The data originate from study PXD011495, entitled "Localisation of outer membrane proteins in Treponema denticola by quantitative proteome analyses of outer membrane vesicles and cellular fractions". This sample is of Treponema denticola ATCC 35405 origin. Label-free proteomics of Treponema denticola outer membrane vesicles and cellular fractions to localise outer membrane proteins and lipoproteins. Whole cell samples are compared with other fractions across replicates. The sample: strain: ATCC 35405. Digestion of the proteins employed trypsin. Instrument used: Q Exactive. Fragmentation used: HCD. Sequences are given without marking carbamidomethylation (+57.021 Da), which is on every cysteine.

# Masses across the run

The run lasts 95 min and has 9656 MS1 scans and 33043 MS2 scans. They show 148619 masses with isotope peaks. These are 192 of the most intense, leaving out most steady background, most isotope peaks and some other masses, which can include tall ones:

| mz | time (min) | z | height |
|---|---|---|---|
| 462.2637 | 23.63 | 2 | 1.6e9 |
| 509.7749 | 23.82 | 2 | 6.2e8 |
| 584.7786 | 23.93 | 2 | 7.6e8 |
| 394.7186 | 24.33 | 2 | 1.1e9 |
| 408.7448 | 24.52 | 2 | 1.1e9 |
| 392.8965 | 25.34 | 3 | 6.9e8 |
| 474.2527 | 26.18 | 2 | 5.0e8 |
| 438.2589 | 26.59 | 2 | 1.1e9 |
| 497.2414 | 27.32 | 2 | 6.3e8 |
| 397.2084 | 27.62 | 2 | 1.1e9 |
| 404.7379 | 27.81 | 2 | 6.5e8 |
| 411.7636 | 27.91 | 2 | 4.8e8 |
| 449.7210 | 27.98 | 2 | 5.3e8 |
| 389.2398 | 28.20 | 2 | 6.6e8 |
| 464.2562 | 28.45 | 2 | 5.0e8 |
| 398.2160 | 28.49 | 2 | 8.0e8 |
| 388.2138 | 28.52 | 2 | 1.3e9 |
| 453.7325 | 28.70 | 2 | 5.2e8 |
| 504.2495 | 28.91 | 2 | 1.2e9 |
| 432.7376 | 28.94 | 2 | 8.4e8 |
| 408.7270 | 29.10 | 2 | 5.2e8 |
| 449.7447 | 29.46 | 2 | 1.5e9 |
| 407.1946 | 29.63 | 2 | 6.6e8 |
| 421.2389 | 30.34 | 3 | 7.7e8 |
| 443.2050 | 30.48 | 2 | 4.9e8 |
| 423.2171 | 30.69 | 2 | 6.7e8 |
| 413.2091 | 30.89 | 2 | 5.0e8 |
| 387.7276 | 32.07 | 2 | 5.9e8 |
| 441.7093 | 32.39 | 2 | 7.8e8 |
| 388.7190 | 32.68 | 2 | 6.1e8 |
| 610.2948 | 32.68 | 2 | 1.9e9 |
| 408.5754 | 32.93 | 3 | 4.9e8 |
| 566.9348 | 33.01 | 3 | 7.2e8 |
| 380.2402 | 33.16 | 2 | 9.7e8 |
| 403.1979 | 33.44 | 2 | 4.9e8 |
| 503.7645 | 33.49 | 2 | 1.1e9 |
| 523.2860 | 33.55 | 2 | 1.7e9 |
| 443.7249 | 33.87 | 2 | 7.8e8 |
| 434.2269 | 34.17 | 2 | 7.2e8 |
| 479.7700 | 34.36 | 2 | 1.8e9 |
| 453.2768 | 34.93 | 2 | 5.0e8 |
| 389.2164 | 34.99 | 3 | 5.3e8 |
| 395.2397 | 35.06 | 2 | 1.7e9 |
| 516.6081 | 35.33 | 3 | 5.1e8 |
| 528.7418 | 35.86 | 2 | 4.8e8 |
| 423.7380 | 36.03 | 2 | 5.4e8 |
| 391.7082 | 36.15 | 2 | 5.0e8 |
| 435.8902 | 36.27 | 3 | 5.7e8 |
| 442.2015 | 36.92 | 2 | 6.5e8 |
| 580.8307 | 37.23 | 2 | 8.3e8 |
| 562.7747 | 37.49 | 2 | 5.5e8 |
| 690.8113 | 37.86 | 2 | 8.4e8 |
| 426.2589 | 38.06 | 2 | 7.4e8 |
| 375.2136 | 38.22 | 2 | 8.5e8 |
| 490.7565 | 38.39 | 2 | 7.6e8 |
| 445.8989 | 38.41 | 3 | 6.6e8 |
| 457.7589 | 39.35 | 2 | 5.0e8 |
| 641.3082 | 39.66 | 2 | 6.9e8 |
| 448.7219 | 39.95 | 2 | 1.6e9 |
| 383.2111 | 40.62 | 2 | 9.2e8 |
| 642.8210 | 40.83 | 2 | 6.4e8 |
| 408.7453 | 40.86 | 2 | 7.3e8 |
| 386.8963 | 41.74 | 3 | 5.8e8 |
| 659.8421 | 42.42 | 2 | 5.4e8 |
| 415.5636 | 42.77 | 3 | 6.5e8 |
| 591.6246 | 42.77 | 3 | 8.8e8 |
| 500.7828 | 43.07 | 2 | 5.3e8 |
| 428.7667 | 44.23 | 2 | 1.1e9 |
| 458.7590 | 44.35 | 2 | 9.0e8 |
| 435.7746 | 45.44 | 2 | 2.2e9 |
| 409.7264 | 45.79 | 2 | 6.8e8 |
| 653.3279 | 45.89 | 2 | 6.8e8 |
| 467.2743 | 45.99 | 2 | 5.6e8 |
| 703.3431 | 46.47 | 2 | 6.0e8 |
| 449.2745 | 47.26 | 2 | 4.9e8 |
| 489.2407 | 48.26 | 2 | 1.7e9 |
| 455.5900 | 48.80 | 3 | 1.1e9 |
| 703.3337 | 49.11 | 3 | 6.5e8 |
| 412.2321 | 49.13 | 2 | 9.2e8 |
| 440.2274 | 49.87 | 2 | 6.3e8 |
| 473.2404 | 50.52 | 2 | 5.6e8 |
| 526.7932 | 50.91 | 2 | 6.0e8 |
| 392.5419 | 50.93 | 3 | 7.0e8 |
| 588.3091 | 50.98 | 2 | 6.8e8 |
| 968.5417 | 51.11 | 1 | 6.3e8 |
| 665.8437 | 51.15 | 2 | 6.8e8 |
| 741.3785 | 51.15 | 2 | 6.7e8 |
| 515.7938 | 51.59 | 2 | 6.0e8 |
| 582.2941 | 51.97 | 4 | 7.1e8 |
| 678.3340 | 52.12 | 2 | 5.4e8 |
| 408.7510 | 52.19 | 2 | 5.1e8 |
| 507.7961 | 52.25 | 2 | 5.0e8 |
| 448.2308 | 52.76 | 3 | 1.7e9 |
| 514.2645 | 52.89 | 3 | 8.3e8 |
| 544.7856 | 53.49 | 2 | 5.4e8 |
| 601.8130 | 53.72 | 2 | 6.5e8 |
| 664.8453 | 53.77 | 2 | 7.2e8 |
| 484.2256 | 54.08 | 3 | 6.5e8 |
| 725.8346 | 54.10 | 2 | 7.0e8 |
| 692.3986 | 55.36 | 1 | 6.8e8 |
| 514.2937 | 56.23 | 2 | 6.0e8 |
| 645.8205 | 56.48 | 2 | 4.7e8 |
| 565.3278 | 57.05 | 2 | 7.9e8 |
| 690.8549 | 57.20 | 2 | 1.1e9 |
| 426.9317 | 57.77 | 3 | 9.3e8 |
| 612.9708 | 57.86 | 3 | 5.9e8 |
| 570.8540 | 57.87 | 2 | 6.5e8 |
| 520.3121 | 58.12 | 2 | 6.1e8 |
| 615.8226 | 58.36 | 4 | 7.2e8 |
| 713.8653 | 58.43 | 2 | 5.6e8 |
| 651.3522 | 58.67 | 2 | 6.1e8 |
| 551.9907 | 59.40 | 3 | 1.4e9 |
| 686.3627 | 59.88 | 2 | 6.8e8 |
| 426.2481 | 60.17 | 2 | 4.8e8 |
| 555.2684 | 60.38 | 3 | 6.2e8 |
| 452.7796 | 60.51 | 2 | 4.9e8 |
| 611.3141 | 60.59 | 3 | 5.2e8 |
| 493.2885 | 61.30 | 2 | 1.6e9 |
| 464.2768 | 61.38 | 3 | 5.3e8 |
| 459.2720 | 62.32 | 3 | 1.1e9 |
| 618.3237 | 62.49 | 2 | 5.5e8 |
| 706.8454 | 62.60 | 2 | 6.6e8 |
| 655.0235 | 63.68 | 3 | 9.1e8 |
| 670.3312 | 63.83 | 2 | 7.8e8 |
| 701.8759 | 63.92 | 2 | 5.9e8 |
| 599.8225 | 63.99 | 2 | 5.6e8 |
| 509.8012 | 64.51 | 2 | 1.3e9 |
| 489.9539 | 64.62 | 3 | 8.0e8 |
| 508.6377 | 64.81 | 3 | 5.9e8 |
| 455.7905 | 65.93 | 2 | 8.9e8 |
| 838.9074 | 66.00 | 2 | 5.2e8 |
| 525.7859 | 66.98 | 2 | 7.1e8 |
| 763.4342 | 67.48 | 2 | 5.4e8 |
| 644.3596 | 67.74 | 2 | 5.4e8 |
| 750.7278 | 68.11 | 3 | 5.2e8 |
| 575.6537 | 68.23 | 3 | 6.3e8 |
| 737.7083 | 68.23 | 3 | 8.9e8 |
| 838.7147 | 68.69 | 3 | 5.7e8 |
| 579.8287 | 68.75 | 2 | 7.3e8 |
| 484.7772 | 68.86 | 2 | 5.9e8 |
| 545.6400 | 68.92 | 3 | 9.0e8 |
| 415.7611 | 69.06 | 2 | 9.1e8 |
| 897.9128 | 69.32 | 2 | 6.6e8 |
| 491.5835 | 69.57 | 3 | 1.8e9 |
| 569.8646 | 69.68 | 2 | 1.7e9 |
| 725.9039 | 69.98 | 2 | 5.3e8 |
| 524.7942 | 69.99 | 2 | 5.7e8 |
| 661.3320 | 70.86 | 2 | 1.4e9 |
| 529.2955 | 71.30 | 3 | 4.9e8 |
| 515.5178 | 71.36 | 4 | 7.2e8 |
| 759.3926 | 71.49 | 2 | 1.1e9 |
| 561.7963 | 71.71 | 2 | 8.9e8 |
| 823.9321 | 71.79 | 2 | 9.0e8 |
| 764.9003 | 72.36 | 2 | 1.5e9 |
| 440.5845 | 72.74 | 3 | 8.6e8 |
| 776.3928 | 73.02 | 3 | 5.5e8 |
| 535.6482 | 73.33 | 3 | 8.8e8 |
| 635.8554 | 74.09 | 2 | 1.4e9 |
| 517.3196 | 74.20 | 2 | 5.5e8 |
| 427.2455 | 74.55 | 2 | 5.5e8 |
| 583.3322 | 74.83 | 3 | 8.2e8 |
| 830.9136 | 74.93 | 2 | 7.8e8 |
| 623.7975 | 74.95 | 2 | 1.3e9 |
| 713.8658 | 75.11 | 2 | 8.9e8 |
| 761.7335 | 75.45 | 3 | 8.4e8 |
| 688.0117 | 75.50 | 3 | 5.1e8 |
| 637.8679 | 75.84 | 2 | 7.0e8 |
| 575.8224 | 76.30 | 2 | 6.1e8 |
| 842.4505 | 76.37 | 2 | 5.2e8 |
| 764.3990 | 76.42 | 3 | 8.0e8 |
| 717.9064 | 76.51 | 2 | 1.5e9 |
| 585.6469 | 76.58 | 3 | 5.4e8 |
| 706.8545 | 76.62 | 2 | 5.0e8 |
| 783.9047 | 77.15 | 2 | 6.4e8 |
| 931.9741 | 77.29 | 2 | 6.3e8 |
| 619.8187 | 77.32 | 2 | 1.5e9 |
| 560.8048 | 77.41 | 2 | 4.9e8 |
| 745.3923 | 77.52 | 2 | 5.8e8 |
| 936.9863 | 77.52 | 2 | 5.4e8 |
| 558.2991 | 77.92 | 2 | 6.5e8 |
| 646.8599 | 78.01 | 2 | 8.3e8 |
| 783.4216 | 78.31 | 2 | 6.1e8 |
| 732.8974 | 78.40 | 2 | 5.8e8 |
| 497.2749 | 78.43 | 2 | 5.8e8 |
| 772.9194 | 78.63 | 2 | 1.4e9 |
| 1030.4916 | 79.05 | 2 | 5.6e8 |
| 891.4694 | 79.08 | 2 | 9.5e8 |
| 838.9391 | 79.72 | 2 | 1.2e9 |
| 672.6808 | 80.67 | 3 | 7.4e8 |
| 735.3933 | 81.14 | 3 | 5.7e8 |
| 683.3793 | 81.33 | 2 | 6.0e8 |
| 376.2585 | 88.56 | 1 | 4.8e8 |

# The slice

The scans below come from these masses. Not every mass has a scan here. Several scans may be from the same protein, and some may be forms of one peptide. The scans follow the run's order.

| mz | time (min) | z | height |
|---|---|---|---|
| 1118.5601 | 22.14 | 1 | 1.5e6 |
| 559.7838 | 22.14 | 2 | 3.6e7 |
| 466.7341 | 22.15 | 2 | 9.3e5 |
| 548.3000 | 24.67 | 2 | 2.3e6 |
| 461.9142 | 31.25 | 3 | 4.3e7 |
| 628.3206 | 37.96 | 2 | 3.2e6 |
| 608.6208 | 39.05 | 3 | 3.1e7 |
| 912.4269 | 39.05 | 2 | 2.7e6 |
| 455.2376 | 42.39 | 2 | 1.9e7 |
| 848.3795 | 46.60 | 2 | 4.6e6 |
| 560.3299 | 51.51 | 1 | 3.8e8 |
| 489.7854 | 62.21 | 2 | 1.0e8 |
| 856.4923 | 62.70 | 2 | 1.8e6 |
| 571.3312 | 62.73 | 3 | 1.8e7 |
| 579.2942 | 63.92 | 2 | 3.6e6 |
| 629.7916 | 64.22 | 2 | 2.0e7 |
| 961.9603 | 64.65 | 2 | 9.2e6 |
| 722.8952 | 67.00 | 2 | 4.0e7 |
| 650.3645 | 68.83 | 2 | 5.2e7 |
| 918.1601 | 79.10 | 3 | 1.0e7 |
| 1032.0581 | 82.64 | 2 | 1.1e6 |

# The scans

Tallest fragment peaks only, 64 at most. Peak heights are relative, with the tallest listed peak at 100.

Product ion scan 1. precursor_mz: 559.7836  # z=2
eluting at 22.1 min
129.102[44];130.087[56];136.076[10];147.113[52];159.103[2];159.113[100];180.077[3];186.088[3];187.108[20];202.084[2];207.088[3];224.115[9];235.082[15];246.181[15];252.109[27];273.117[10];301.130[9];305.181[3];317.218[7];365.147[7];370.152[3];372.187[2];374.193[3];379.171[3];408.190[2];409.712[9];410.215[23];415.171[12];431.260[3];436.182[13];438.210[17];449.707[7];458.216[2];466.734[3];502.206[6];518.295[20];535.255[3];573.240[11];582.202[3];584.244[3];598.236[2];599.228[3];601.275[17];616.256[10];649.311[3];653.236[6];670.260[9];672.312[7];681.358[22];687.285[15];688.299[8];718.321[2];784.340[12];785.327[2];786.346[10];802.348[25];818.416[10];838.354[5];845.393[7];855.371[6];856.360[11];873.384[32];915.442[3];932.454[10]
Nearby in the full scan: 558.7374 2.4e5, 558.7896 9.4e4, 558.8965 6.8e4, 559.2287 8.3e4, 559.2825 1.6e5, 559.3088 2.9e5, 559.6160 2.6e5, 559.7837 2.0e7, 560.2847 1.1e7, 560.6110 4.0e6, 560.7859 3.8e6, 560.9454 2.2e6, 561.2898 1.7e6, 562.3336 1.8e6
Peptide: SVNHYSNAVK, probability 0.99
What each peak is: y1 = 147.11; y2 = 246.18; y3 = 317.22; y4 = 431.26; y5 = 518.30; y6 = 681.36; y7 = 818.42; y7^2+ = 409.71; y8 = 932.45; y8^2+ = 466.73; b2 = 187.11; b4 = 438.21; b5 = 601.28; b6 = 688.30; b7 = 802.35; b8 = 873.38; y1-H2O = 129.10; y1-NH3 = 130.09; y8-NH3^2+ = 458.22; b5-NH3 = 584.24; b7-H2O = 784.34; b7-NH3 = 785.33; b8-H2O = 855.37; b8-NH3 = 856.36; a2 = 159.11; a4 = 410.22; a8 = 845.39; internal-NA = 186.09; internal-SN = 202.08; internal-NH-CO = 224.12; internal-NH = 252.11; internal-HY = 301.13; internal-YSN = 365.15; internal-SNAV = 372.19; internal-NHY = 415.17; internal-YSNA = 436.18; internal-NHYS = 502.21; imm Y = 136.08

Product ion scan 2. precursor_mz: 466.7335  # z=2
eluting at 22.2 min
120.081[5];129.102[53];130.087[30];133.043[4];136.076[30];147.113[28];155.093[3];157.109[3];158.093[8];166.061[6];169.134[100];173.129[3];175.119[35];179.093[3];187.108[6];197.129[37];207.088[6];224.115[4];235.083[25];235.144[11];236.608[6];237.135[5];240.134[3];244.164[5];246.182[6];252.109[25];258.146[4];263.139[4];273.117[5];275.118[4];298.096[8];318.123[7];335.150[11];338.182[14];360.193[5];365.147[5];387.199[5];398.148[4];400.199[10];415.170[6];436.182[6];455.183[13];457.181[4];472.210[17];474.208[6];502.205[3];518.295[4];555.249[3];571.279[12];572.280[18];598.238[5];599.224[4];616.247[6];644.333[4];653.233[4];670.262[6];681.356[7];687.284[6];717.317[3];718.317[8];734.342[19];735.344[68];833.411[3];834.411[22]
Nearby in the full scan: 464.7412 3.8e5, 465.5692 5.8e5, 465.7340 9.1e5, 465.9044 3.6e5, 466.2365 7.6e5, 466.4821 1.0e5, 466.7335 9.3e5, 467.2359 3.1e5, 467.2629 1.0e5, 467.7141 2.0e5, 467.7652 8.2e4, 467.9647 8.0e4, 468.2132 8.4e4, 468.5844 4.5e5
Relative to scan 1, this peptide measures about 186.10 Da lighter. The two peak together, so the shorter may have broken off the longer in the ion source. Shared peaks include that scan's y1, y2, y5 and y6. Shifted by that mass: scan 1's b4 to 252.11 (b2 here), b5 to 415.17 (b3 here), b6 to 502.21 (b4 here), b7 to 616.25 (b5 here), b8 to 687.28 (b6 here).
Peptide: NHYSNAVK, probability 0.99
What each peak is: y1 = 147.11; y2 = 246.18; y5 = 518.30; y6 = 681.36; b2 = 252.11; b3 = 415.17; b4 = 502.21; b5 = 616.25; b6 = 687.28; y1-H2O = 129.10; y1-NH3 = 130.09; b2-NH3 = 235.08; b3-NH3 = 398.15; b5-H2O = 598.24; b5-NH3 = 599.22; b6-NH3 = 670.26; a2 = 224.12; a4 = 474.21; internal-SNA = 273.12; internal-YSN = 365.15; internal-YSNA = 436.18; imm Y = 136.08

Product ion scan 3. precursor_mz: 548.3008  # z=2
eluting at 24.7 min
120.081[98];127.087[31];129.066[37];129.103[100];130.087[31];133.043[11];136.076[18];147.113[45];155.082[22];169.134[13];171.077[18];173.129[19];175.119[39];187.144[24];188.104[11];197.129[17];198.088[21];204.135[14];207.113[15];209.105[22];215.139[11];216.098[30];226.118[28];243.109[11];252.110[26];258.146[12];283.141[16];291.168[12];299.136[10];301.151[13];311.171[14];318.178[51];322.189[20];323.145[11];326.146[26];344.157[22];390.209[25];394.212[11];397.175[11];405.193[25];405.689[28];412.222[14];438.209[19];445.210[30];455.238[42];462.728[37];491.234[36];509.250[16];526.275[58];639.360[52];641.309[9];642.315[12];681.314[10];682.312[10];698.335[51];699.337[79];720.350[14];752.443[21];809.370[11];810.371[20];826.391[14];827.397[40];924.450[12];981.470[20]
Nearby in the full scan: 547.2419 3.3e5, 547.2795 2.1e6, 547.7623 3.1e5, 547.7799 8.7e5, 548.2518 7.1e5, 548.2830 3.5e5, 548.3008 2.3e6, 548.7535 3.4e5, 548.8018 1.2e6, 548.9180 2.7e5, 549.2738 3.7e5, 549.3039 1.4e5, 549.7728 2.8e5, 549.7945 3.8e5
Peptide: GANTLIAHNGK, probability 0.99
What each peak is: y1 = 147.11; y2 = 204.14; y3 = 318.18; y4 = 455.24; y5 = 526.28; y6 = 639.36; y7 = 752.44; b2 = 129.07; b3 = 243.11; b4 = 344.16; y1-H2O = 129.10; y1-NH3 = 130.09; y3-NH3 = 301.15; y4-NH3 = 438.21; y5-NH3 = 509.25; b4-H2O = 326.15; internal-IAH = 322.19; internal-AHN = 323.15

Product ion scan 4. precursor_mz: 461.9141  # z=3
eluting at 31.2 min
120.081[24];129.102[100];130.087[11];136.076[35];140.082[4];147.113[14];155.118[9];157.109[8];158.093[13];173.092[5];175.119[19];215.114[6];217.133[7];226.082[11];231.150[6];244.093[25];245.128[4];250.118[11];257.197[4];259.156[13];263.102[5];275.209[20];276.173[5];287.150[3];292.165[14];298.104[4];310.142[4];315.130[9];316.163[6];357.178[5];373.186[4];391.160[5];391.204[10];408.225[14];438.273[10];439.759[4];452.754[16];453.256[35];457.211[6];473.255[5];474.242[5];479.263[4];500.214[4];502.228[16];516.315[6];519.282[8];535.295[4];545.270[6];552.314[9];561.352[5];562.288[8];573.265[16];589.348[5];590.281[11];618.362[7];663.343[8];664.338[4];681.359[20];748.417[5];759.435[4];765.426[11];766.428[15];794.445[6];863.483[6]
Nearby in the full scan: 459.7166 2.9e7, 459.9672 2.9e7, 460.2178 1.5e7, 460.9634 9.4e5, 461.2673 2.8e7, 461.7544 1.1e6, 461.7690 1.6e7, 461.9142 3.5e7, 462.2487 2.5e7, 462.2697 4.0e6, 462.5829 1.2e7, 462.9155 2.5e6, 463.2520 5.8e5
Peptide: KFDQAIENYKK, probability 0.99
What each peak is: y1 = 147.11; y2 = 275.21; y3 = 438.27; y4 = 552.31; y5 = 681.36; y6 = 794.45; b2 = 276.17; b3 = 391.20; y1-H2O = 129.10; y1-NH3 = 130.09; y2-H2O = 257.20; y4-NH3 = 535.30; y5-H2O = 663.34; y5-NH3 = 664.34; b3-H2O = 373.19; b4-NH3 = 502.23; b5-NH3 = 573.27; internal-DQA = 315.13; internal-IEN = 357.18; internal-FDQ = 391.16; imm F = 120.08; imm Y = 136.08

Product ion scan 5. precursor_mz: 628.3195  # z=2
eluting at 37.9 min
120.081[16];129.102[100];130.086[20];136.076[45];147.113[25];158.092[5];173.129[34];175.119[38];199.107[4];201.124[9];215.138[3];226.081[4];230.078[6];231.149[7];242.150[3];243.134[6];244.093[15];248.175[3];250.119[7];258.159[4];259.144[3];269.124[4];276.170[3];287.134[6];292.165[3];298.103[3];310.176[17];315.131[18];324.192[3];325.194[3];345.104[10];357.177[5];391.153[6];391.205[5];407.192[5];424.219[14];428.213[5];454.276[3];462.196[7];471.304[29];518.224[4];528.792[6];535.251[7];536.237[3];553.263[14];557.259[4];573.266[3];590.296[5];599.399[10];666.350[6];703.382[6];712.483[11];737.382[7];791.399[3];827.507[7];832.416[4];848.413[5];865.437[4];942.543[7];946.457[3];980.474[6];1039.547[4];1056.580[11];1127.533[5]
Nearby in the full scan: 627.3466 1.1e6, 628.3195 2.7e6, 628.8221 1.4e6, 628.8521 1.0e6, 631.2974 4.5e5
Against scan 4, this peptide measures about 128.10 Da lighter. The peaks in common include that scan's b2, b3 and y1. Shifted by that mass: that scan's y3 to 310.18 (y2 here), y4 to 424.22 (y3 here), y5 to 553.26 (y4 here), y6 to 666.35 (y5 here).
Peptide: KFDQAIENYK, probability 0.99
What each peak is: y1 = 147.11; y2 = 310.18; y3 = 424.22; y4 = 553.26; y5 = 666.35; y6 = 737.38; y7 = 865.44; y8 = 980.47; y9 = 1127.53; b2 = 276.17; b3 = 391.21; b5 = 590.30; b6 = 703.38; b7 = 832.42; b8 = 946.46; y1-H2O = 129.10; y1-NH3 = 130.09; y2-H2O = 292.17; y3-NH3 = 407.19; y4-H2O = 535.25; y4-NH3 = 536.24; y7-NH3 = 848.41; b2-H2O = 258.16; b2-NH3 = 259.14; b5-NH3 = 573.27; b5-NH3^2+ = 287.13; a2 = 248.18; internal-DQA = 315.13; internal-IEN = 357.18; internal-DQAI = 428.21; internal-FDQA = 462.20; imm F = 120.08; imm Y = 136.08

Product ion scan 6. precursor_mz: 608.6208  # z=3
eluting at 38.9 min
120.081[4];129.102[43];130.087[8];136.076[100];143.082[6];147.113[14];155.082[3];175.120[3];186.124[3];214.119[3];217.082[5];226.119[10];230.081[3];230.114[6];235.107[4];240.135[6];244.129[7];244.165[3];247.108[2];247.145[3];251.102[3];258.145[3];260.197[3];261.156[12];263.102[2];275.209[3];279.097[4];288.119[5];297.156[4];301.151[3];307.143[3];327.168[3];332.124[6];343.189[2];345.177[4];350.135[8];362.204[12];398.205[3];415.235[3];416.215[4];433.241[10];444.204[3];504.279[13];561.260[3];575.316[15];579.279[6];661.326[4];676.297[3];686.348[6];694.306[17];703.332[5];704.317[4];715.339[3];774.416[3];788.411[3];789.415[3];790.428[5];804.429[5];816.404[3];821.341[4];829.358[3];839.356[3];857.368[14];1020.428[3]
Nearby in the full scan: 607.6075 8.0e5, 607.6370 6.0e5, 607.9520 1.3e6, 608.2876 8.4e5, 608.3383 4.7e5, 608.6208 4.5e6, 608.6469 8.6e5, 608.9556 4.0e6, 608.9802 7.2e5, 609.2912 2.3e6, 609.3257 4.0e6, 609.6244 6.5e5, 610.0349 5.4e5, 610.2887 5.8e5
Peptide: KSEAYDYYTQAAATNK, probability 0.98
What each peak is: y1 = 147.11; y2 = 261.16; y3 = 362.20; y4 = 433.24; y5 = 504.28; y6 = 575.32; y8 = 804.43; b3 = 345.18; b4 = 416.22; b5 = 579.28; b6 = 694.31; b7 = 857.37; b8 = 1020.43; y1-H2O = 129.10; y1-NH3 = 130.09; y2-NH3 = 244.13; y4-H2O = 415.24; y7-NH3 = 686.35; y7-H2O^2+ = 343.19; b3-H2O = 327.17; b4-H2O = 398.21; b6-H2O = 676.30; b7-H2O = 839.36; internal-AA = 143.08; internal-AAA = 214.12; internal-SE = 217.08; internal-TQ = 230.11; internal-AY = 235.11; internal-YD-CO = 251.10; internal-YD = 279.10; internal-SEA = 288.12; internal-TQA = 301.15; internal-AYD = 350.14; imm Y = 136.08

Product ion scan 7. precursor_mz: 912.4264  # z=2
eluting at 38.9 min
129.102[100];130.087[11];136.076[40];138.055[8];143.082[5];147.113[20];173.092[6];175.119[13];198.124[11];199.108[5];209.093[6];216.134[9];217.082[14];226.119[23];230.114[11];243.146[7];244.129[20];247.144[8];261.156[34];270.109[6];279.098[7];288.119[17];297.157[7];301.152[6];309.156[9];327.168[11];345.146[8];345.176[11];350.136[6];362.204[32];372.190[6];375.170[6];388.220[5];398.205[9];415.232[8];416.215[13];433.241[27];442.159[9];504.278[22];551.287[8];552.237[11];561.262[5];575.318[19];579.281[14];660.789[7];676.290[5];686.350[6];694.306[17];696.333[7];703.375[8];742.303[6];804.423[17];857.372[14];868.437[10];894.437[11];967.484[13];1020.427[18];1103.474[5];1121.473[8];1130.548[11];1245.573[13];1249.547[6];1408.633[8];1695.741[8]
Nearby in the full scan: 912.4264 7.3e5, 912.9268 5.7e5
Same neutral mass as scan 6, in a different charge state and at about the same time. Recurring here: scan 6's b8, y1, y2, y3, y4, y5, y6 and y8.
Peptide: KSEAYDYYTQAAATNK, probability 0.99
What each peak is: y1 = 147.11; y2 = 261.16; y3 = 362.20; y4 = 433.24; y5 = 504.28; y6 = 575.32; y7 = 703.38; y8 = 804.42; y9 = 967.48; y10 = 1130.55; y11 = 1245.57; y12 = 1408.63; y15 = 1695.74; b2 = 216.13; b3 = 345.18; b4 = 416.22; b5 = 579.28; b6 = 694.31; b7 = 857.37; b8 = 1020.43; b9 = 1121.47; b10 = 1249.55; b11^2+ = 660.79; y1-H2O = 129.10; y1-NH3 = 130.09; y2-H2O = 243.15; y2-NH3 = 244.13; y4-H2O = 415.23; y7-NH3 = 686.35; b2-H2O = 198.12; b2-NH3 = 199.11; b3-H2O = 327.17; b4-H2O = 398.21; b5-H2O = 561.26; b6-H2O = 676.29; b9-H2O = 1103.47; b9-H2O^2+ = 552.24; a4 = 388.22; internal-AA = 143.08; internal-AT = 173.09; internal-SE = 217.08; internal-TQ = 230.11; internal-SEA-H2O = 270.11; internal-YD = 279.10; internal-SEA = 288.12; internal-TQA = 301.15; internal-AYD = 350.14; internal-TQAA = 372.19; internal-YDY = 442.16; imm Y = 136.08

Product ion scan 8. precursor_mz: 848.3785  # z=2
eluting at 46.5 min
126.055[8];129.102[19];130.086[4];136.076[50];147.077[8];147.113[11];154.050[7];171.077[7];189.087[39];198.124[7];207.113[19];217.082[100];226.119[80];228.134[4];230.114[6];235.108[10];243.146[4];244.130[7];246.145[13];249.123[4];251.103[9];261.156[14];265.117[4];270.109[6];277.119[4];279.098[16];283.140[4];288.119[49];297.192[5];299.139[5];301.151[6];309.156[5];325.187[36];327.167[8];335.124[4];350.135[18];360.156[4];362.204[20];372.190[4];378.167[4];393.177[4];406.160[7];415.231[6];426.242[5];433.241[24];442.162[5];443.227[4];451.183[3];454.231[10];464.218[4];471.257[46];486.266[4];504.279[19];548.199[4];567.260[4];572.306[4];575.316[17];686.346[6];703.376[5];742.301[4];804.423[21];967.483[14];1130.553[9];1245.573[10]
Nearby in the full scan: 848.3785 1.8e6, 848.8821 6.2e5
Relative to scan 7, the neutral mass is about 128.10 Da lighter. Recurring here: scan 7's y4, y5, y6, y7, y8, y9, y10 and y11. Moved by the same mass: scan 7's b3 to 217.08 (b2 here), b4 to 288.12 (b3 here), b5 to 451.18 (b4 here).
Peptide: SEAYDYYTQAAATNK, probability 0.99
What each peak is: y1 = 147.11; y2 = 261.16; y3 = 362.20; y4 = 433.24; y5 = 504.28; y6 = 575.32; y7 = 703.38; y8 = 804.42; y9 = 967.48; y10 = 1130.55; y11 = 1245.57; b2 = 217.08; b3 = 288.12; b4 = 451.18; y1-H2O = 129.10; y1-NH3 = 130.09; y2-H2O = 243.15; y2-NH3 = 244.13; y4-H2O = 415.23; y5-H2O = 486.27; y7-NH3 = 686.35; b3-H2O = 270.11; b5-H2O = 548.20; a2 = 189.09; internal-AY-CO = 207.11; internal-TQ = 230.11; internal-AY = 235.11; internal-YD-CO = 251.10; internal-YT = 265.12; internal-YD = 279.10; internal-TQA-H2O = 283.14; internal-TQA = 301.15; internal-AYD = 350.14; internal-TQAA = 372.19; internal-YTQ = 393.18; internal-YDY = 442.16; internal-YTQA = 464.22; imm Y = 136.08

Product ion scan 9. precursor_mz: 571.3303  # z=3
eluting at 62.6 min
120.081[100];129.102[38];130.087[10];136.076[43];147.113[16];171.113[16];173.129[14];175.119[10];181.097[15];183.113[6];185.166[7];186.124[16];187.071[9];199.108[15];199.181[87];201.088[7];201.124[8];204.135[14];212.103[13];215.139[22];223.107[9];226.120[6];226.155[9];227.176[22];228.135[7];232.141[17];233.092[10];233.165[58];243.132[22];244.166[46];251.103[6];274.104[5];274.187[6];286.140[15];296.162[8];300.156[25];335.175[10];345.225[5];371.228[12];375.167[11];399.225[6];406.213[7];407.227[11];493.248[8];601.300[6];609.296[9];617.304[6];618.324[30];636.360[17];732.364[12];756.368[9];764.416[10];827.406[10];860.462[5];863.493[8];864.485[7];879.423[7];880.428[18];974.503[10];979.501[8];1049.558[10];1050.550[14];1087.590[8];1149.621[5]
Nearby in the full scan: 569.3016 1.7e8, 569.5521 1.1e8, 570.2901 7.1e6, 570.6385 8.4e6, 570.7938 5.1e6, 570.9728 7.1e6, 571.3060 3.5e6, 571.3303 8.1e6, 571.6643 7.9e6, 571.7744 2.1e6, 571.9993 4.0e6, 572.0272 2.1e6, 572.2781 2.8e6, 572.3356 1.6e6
Peptide: LILEGVLNKNPNYPK, probability 0.99
What each peak is: y1 = 147.11; y2 = 244.17; y3 = 407.23; y5 = 618.32; y6 = 732.36; y7 = 860.46; y8 = 974.50; y9 = 1087.59; b2 = 227.18; y1-H2O = 129.10; y1-NH3 = 130.09; y2-H2O = 226.16; y5-NH3 = 601.30; a2 = 199.18; internal-EGV = 286.14; internal-LEG = 300.16; internal-PNY = 375.17; internal-LEGV = 399.23; imm Y = 136.08

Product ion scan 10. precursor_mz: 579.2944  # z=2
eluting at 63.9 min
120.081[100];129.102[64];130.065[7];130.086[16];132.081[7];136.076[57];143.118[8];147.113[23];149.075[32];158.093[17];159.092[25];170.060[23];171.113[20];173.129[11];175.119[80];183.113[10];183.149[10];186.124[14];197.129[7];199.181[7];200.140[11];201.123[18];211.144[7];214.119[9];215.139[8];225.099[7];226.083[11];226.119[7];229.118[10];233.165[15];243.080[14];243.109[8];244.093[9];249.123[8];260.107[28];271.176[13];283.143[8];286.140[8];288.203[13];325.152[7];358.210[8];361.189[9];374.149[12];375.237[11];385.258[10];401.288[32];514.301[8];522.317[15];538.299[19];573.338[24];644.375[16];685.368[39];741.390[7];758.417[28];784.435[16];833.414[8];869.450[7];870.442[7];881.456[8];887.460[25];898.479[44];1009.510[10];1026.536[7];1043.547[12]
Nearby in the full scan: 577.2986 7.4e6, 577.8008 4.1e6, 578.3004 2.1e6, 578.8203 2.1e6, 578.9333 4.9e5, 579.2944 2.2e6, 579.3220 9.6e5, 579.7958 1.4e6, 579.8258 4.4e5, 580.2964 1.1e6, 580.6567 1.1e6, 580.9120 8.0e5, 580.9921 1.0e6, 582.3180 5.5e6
Peptide: MQNVFYSLR, probability 0.99
What each peak is: y1 = 175.12; y2 = 288.20; y3 = 375.24; y4 = 538.30; y5 = 685.37; y6 = 784.44; y7 = 898.48; y8 = 1026.54; b2 = 260.11; b3 = 374.15; y1-NH3 = 158.09; y2-NH3 = 271.18; y3-NH3 = 358.21; y7-NH3 = 881.46; y8-NH3 = 1009.51; b2-NH3 = 243.08; internal-SL-CO = 173.13; internal-SL-H2O = 183.11; internal-NV-CO = 186.12; internal-SL = 201.12; internal-NV = 214.12; internal-QN = 243.11; internal-NVF = 361.19; imm F = 120.08; imm Y = 136.08
Further peaks fit a co-eluting peptide: LGVENAGDLLR [z=2] - b2 = 171.11; y3 = 401.29; y5 = 573.34; y6 = 644.38; y7 = 758.42; y8 = 887.46; y10 = 1043.55

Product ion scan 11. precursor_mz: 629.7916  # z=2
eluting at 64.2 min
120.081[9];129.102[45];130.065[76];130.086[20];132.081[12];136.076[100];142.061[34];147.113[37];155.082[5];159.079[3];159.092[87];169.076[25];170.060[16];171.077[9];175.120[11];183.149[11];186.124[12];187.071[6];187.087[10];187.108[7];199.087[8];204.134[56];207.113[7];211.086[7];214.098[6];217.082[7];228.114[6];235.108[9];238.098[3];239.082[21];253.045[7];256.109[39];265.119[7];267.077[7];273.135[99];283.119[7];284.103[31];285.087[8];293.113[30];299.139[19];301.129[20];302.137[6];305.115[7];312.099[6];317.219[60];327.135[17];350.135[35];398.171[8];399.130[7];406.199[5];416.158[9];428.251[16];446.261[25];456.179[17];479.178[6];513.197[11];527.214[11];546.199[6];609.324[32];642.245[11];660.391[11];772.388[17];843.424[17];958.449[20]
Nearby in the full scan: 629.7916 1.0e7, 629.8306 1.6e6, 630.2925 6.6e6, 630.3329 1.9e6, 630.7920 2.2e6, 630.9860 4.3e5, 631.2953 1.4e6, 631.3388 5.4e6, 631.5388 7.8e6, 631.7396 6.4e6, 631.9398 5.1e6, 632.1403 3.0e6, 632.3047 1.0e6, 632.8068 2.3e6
Peptide: NWDAYYELGK, probability 0.98
What each peak is: y1 = 147.11; y2 = 204.13; y3 = 317.22; y4 = 446.26; y5 = 609.32; y6 = 772.39; y7 = 843.42; y8 = 958.45; b2 = 301.13; b3 = 416.16; y1-H2O = 129.10; y1-NH3 = 130.09; y2-H2O = 186.12; y2-NH3 = 187.11; y4-H2O = 428.25; b2-H2O = 283.12; b2-NH3 = 284.10; b3-NH3 = 399.13; a2 = 273.14; internal-DA = 187.07; internal-AY-CO = 207.11; internal-AY = 235.11; internal-YE-CO = 265.12; internal-YE = 293.11; internal-YY-CO = 299.14; internal-YY = 327.14; internal-DAY = 350.14; internal-AYY = 398.17; internal-YEL = 406.20; internal-YYE = 456.18; internal-DAYY = 513.20; internal-AYYE = 527.21; imm Y = 136.08; imm W = 159.09

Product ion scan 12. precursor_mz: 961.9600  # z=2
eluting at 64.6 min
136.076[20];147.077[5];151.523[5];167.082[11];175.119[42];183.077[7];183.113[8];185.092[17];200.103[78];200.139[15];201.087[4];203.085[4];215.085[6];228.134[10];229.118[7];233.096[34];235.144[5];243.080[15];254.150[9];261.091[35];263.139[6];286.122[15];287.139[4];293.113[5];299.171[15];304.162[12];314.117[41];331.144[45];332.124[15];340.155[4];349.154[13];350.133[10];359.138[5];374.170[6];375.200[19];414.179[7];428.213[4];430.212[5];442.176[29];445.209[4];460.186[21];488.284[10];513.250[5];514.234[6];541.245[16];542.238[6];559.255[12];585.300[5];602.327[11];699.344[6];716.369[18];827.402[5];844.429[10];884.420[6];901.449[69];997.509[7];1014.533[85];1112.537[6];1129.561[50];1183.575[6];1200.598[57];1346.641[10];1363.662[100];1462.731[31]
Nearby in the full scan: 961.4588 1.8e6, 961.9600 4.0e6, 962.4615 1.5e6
Peptide: EMAQVYADLGQNNLAER with an M+1 precursor, probability 0.99
What each peak is: y1 = 175.12; y2 = 304.16; y3 = 375.20; y4 = 488.28; y5 = 602.33; y6 = 716.37; y7 = 844.43; y8 = 901.45; y9 = 1014.53; y10 = 1129.56; y11 = 1200.60; y12 = 1363.66; y13 = 1462.73; b2 = 261.09; b3 = 332.12; b4 = 460.19; b5 = 559.26; y2-NH3 = 287.14; y5-NH3 = 585.30; y6-NH3 = 699.34; y7-NH3 = 827.40; y8-NH3 = 884.42; y9-NH3 = 997.51; y10-NH3 = 1112.54; y11-NH3 = 1183.58; y12-NH3 = 1346.64; b2-H2O = 243.08; b3-H2O = 314.12; b4-H2O = 442.18; b5-H2O = 541.25; a2 = 233.10; internal-AE-H2O = 183.08; internal-AQ = 200.10; internal-QV-CO = 200.14; internal-AE = 201.09; internal-MA = 203.09; internal-QV = 228.13; internal-DL = 229.12; internal-VY-CO = 235.14; internal-VY = 263.14; internal-AQV = 299.17; internal-MAQ = 331.14; internal-YAD = 350.13; internal-NLAE = 428.21; internal-MAQV = 430.21; imm Y = 136.08

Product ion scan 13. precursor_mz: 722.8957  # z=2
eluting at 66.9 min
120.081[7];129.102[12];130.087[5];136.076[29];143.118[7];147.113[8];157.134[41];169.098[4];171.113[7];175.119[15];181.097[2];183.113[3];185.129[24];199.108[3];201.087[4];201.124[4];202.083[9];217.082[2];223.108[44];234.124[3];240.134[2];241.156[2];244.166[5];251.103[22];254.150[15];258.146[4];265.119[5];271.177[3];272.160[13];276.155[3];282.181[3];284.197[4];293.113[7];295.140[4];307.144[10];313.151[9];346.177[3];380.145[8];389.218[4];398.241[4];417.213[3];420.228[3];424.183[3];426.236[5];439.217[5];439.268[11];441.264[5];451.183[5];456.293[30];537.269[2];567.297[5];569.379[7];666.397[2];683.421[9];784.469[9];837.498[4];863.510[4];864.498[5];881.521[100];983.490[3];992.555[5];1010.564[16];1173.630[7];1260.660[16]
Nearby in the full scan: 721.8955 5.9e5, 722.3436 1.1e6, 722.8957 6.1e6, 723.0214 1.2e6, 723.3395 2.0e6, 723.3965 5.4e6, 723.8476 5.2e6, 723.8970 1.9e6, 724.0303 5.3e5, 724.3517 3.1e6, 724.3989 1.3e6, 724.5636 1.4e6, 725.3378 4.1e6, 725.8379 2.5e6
Peptide: AISYEPTNLPALR, probability 0.99
What each peak is: y1 = 175.12; y4 = 456.29; y5 = 569.38; y6 = 683.42; y7 = 784.47; y8 = 881.52; y8^2+ = 441.26; y9 = 1010.56; y10 = 1173.63; y11 = 1260.66; b2 = 185.13; b3 = 272.16; y2-NH3 = 271.18; y4-NH3 = 439.27; y6-NH3 = 666.40; y8-H2O = 863.51; y8-NH3 = 864.50; y9-H2O = 992.56; b3-H2O = 254.15; b4-H2O = 417.21; a2 = 157.13; a3 = 244.17; internal-PA = 169.10; internal-PT-CO = 171.11; internal-PT-H2O = 181.10; internal-IS-H2O = 183.11; internal-PT = 199.11; internal-IS = 201.12; internal-SY-CO = 223.11; internal-SY = 251.10; internal-YE-CO = 265.12; internal-LPA = 282.18; internal-YE = 293.11; internal-PTN-H2O = 295.14; internal-PTN = 313.15; internal-SYE = 380.15; internal-PTNL = 426.24; imm Y = 136.08

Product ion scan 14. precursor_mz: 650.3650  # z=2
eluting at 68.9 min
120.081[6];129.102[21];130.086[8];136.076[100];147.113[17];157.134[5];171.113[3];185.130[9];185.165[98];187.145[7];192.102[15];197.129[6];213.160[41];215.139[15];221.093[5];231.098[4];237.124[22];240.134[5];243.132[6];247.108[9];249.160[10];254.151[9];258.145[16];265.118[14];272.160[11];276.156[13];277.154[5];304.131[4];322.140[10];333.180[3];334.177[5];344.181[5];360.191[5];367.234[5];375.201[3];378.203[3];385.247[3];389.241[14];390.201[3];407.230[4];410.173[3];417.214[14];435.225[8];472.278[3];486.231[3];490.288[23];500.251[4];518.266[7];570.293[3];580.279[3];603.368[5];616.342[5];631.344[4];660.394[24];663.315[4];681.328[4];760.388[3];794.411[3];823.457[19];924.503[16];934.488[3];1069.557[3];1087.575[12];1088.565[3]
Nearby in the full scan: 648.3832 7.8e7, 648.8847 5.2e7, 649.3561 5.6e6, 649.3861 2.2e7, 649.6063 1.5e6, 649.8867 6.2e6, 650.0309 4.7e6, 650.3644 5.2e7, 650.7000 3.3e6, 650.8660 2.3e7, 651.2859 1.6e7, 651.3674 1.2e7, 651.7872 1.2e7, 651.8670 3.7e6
Peptide: VLYTYGLTLEK, probability 0.99
What each peak is: y1 = 147.11; y2 = 276.16; y3 = 389.24; y4 = 490.29; y5 = 603.37; y6 = 660.39; y7 = 823.46; y8 = 924.50; y9 = 1087.58; b2 = 213.16; y1-H2O = 129.10; y1-NH3 = 130.09; y2-H2O = 258.15; y4-H2O = 472.28; y9-H2O = 1069.56; a2 = 185.17; internal-GL = 171.11; internal-LT-CO = 187.15; internal-LT-H2O = 197.13; internal-LT = 215.14; internal-YG = 221.09; internal-YT-CO = 237.12; internal-LE = 243.13; internal-YT-H2O = 247.11; internal-LY-CO = 249.16; internal-GLT-H2O = 254.15; internal-YT = 265.12; internal-GLT = 272.16; internal-LY = 277.15; internal-TYG-H2O = 304.13; internal-TYG = 322.14; internal-YGL = 334.18; internal-TLE = 344.18; internal-LYT-H2O = 360.19; internal-LYT = 378.20; internal-GLTL = 385.25; internal-TYGL = 435.23; imm Y = 136.08

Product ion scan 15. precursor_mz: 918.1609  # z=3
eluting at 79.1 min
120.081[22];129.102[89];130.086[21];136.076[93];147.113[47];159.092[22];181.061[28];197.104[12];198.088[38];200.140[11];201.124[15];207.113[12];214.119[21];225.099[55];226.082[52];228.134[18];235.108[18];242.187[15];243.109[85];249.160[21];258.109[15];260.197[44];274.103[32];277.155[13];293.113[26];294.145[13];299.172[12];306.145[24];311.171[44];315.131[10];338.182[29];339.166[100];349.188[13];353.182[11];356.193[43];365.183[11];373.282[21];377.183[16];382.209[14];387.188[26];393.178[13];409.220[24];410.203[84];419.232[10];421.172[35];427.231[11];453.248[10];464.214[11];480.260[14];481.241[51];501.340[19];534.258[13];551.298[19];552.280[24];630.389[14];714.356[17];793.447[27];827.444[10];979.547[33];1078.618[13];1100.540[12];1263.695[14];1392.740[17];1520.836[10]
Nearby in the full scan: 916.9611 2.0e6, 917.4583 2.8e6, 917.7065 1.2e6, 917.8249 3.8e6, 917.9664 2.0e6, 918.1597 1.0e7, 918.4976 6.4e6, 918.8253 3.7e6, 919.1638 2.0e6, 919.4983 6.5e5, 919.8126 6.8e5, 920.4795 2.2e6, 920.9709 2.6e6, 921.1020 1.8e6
Peptide: QNLAAAYISADLKENAVSVYEQIIK with an M+1 precursor, probability 0.99
What each peak is: y1 = 147.11; y2 = 260.20; y3 = 373.28; y4 = 501.34; y5 = 630.39; y6 = 793.45; y8 = 979.55; y9 = 1078.62; y11 = 1263.70; y12 = 1392.74; y13 = 1520.84; b2 = 243.11; b3 = 356.19; b4 = 427.23; y1-H2O = 129.10; y1-NH3 = 130.09; y2-H2O = 242.19; b2-H2O = 225.10; b2-NH3 = 226.08; b3-H2O = 338.18; b3-NH3 = 339.17; b4-H2O = 409.22; b4-NH3 = 410.20; b5-H2O = 480.26; b5-NH3 = 481.24; b6-H2O = 551.30; b6-NH3 = 552.28; b7-H2O = 714.36; b8-H2O = 827.44; b11-H2O = 1100.54; internal-NL-CO = 200.14; internal-IS = 201.12; internal-AY-CO = 207.11; internal-AAA = 214.12; internal-NL = 228.13; internal-AY = 235.11; internal-YI-CO = 249.16; internal-EQ = 258.11; internal-SAD = 274.10; internal-YI = 277.16; internal-YE = 293.11; internal-NLA = 299.17; internal-AAY = 306.15; internal-ENA = 315.13; internal-AAAY = 377.18; internal-ISAD = 387.19; internal-AAYI = 419.23; internal-YEQ = 421.17; internal-YEQI = 534.26; imm Y = 136.08

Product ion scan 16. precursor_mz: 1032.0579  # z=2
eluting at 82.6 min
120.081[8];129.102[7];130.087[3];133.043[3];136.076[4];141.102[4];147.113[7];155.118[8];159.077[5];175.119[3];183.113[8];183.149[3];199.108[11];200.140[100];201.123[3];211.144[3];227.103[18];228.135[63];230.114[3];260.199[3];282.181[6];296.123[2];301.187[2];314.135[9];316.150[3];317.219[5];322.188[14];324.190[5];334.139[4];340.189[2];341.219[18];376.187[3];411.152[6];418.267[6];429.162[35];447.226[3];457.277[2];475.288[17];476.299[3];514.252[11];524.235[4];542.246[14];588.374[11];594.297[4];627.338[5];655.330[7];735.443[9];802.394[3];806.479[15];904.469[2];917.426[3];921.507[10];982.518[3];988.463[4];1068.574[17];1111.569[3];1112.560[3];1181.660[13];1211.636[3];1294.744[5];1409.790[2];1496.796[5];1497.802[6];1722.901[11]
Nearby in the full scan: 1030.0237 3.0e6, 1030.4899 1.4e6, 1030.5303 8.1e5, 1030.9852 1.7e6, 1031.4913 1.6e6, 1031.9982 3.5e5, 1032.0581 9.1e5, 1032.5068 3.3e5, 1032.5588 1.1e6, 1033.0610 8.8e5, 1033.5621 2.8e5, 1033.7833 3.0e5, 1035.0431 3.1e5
Peptide: NILPESDILFDAFLGTGLK, probability 0.99
What each peak is: y1 = 147.11; y2 = 260.20; y3 = 317.22; y4 = 418.27; y5 = 475.29; y6 = 588.37; y7 = 735.44; y8 = 806.48; y9 = 921.51; y10 = 1068.57; y11 = 1181.66; y12 = 1294.74; y14 = 1496.80; y16 = 1722.90; b2 = 228.14; b3 = 341.22; y1-H2O = 129.10; y1-NH3 = 130.09; y5-H2O = 457.28; b3-NH3 = 324.19; a2 = 200.14; internal-GT = 159.08; internal-LP-CO = 183.15; internal-PE-CO = 199.11; internal-LP = 211.14; internal-PE = 227.10; internal-PES-H2O = 296.12; internal-PES = 314.14; internal-SDI = 316.15; internal-FDA = 334.14; internal-LPE = 340.19; internal-LFD = 376.19; internal-PESD = 429.16; internal-LFDA = 447.23; internal-PESDI = 542.25; internal-PESDIL = 655.33; imm F = 120.08; y14 13C = 1497.80

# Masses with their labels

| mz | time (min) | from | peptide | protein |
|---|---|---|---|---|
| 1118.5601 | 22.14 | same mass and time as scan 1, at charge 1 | SVNHYSNAVK | TPR domain protein (Q73NM5) |
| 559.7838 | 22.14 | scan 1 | SVNHYSNAVK | TPR domain protein (Q73NM5) |
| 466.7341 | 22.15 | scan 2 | NHYSNAVK | TPR domain protein (Q73NM5) |
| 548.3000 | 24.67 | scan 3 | GANTLIAHNGK | nnrE |
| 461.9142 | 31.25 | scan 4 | KFDQAIENYKK | TPR domain protein (Q73NM5) |
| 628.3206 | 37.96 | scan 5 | KFDQAIENYK | TPR domain protein (Q73NM5) |
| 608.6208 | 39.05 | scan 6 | KSEAYDYYTQAAATNK | TPR domain protein (Q73NM5) |
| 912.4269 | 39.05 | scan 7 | KSEAYDYYTQAAATNK | TPR domain protein (Q73NM5) |
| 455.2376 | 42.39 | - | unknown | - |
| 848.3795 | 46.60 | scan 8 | SEAYDYYTQAAATNK | TPR domain protein (Q73NM5) |
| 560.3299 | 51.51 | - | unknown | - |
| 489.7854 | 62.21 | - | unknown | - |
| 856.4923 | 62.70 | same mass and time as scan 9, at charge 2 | LILEGVLNKNPNYPK | TPR domain protein (Q73NM5) |
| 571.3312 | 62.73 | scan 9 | LILEGVLNKNPNYPK | TPR domain protein (Q73NM5) |
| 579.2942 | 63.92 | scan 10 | MQNVFYSLR | nnrE |
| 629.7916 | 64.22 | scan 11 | NWDAYYELGK | TPR domain protein (Q73NM5) |
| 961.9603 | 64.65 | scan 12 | EMAQVYADLGQNNLAER with an M+1 precursor | TPR domain protein (Q73NM5) |
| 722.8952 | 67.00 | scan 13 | AISYEPTNLPALR | TPR domain protein (Q73NM5) |
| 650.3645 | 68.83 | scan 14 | VLYTYGLTLEK | TPR domain protein (Q73NM5) |
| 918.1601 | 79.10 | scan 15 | QNLAAAYISADLKENAVSVYEQIIK with an M+1 precursor | TPR domain protein (Q73NM5) |
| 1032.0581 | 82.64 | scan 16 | NILPESDILFDAFLGTGLK | nnrE |

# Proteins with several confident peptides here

- Scans 1, 2, 4, 5, 6, 7, 8, 9, 11, 12, 13, 14 and 15: 12 peptides of TPR domain protein (TDE_1127, Q73NM5). These scans cover residues 456-496, 545-555, 559-574, 630-639, 649-673, 678-687 and 700-714 of its 725 residues.
- Scans 3, 10 and 16: 3 peptides of Bifunctional NAD(P)H-hydrate repair enzyme (nnrE, Q73MY6). These scans cover residues 1-9, 109-127 and 402-412 of its 496 residues.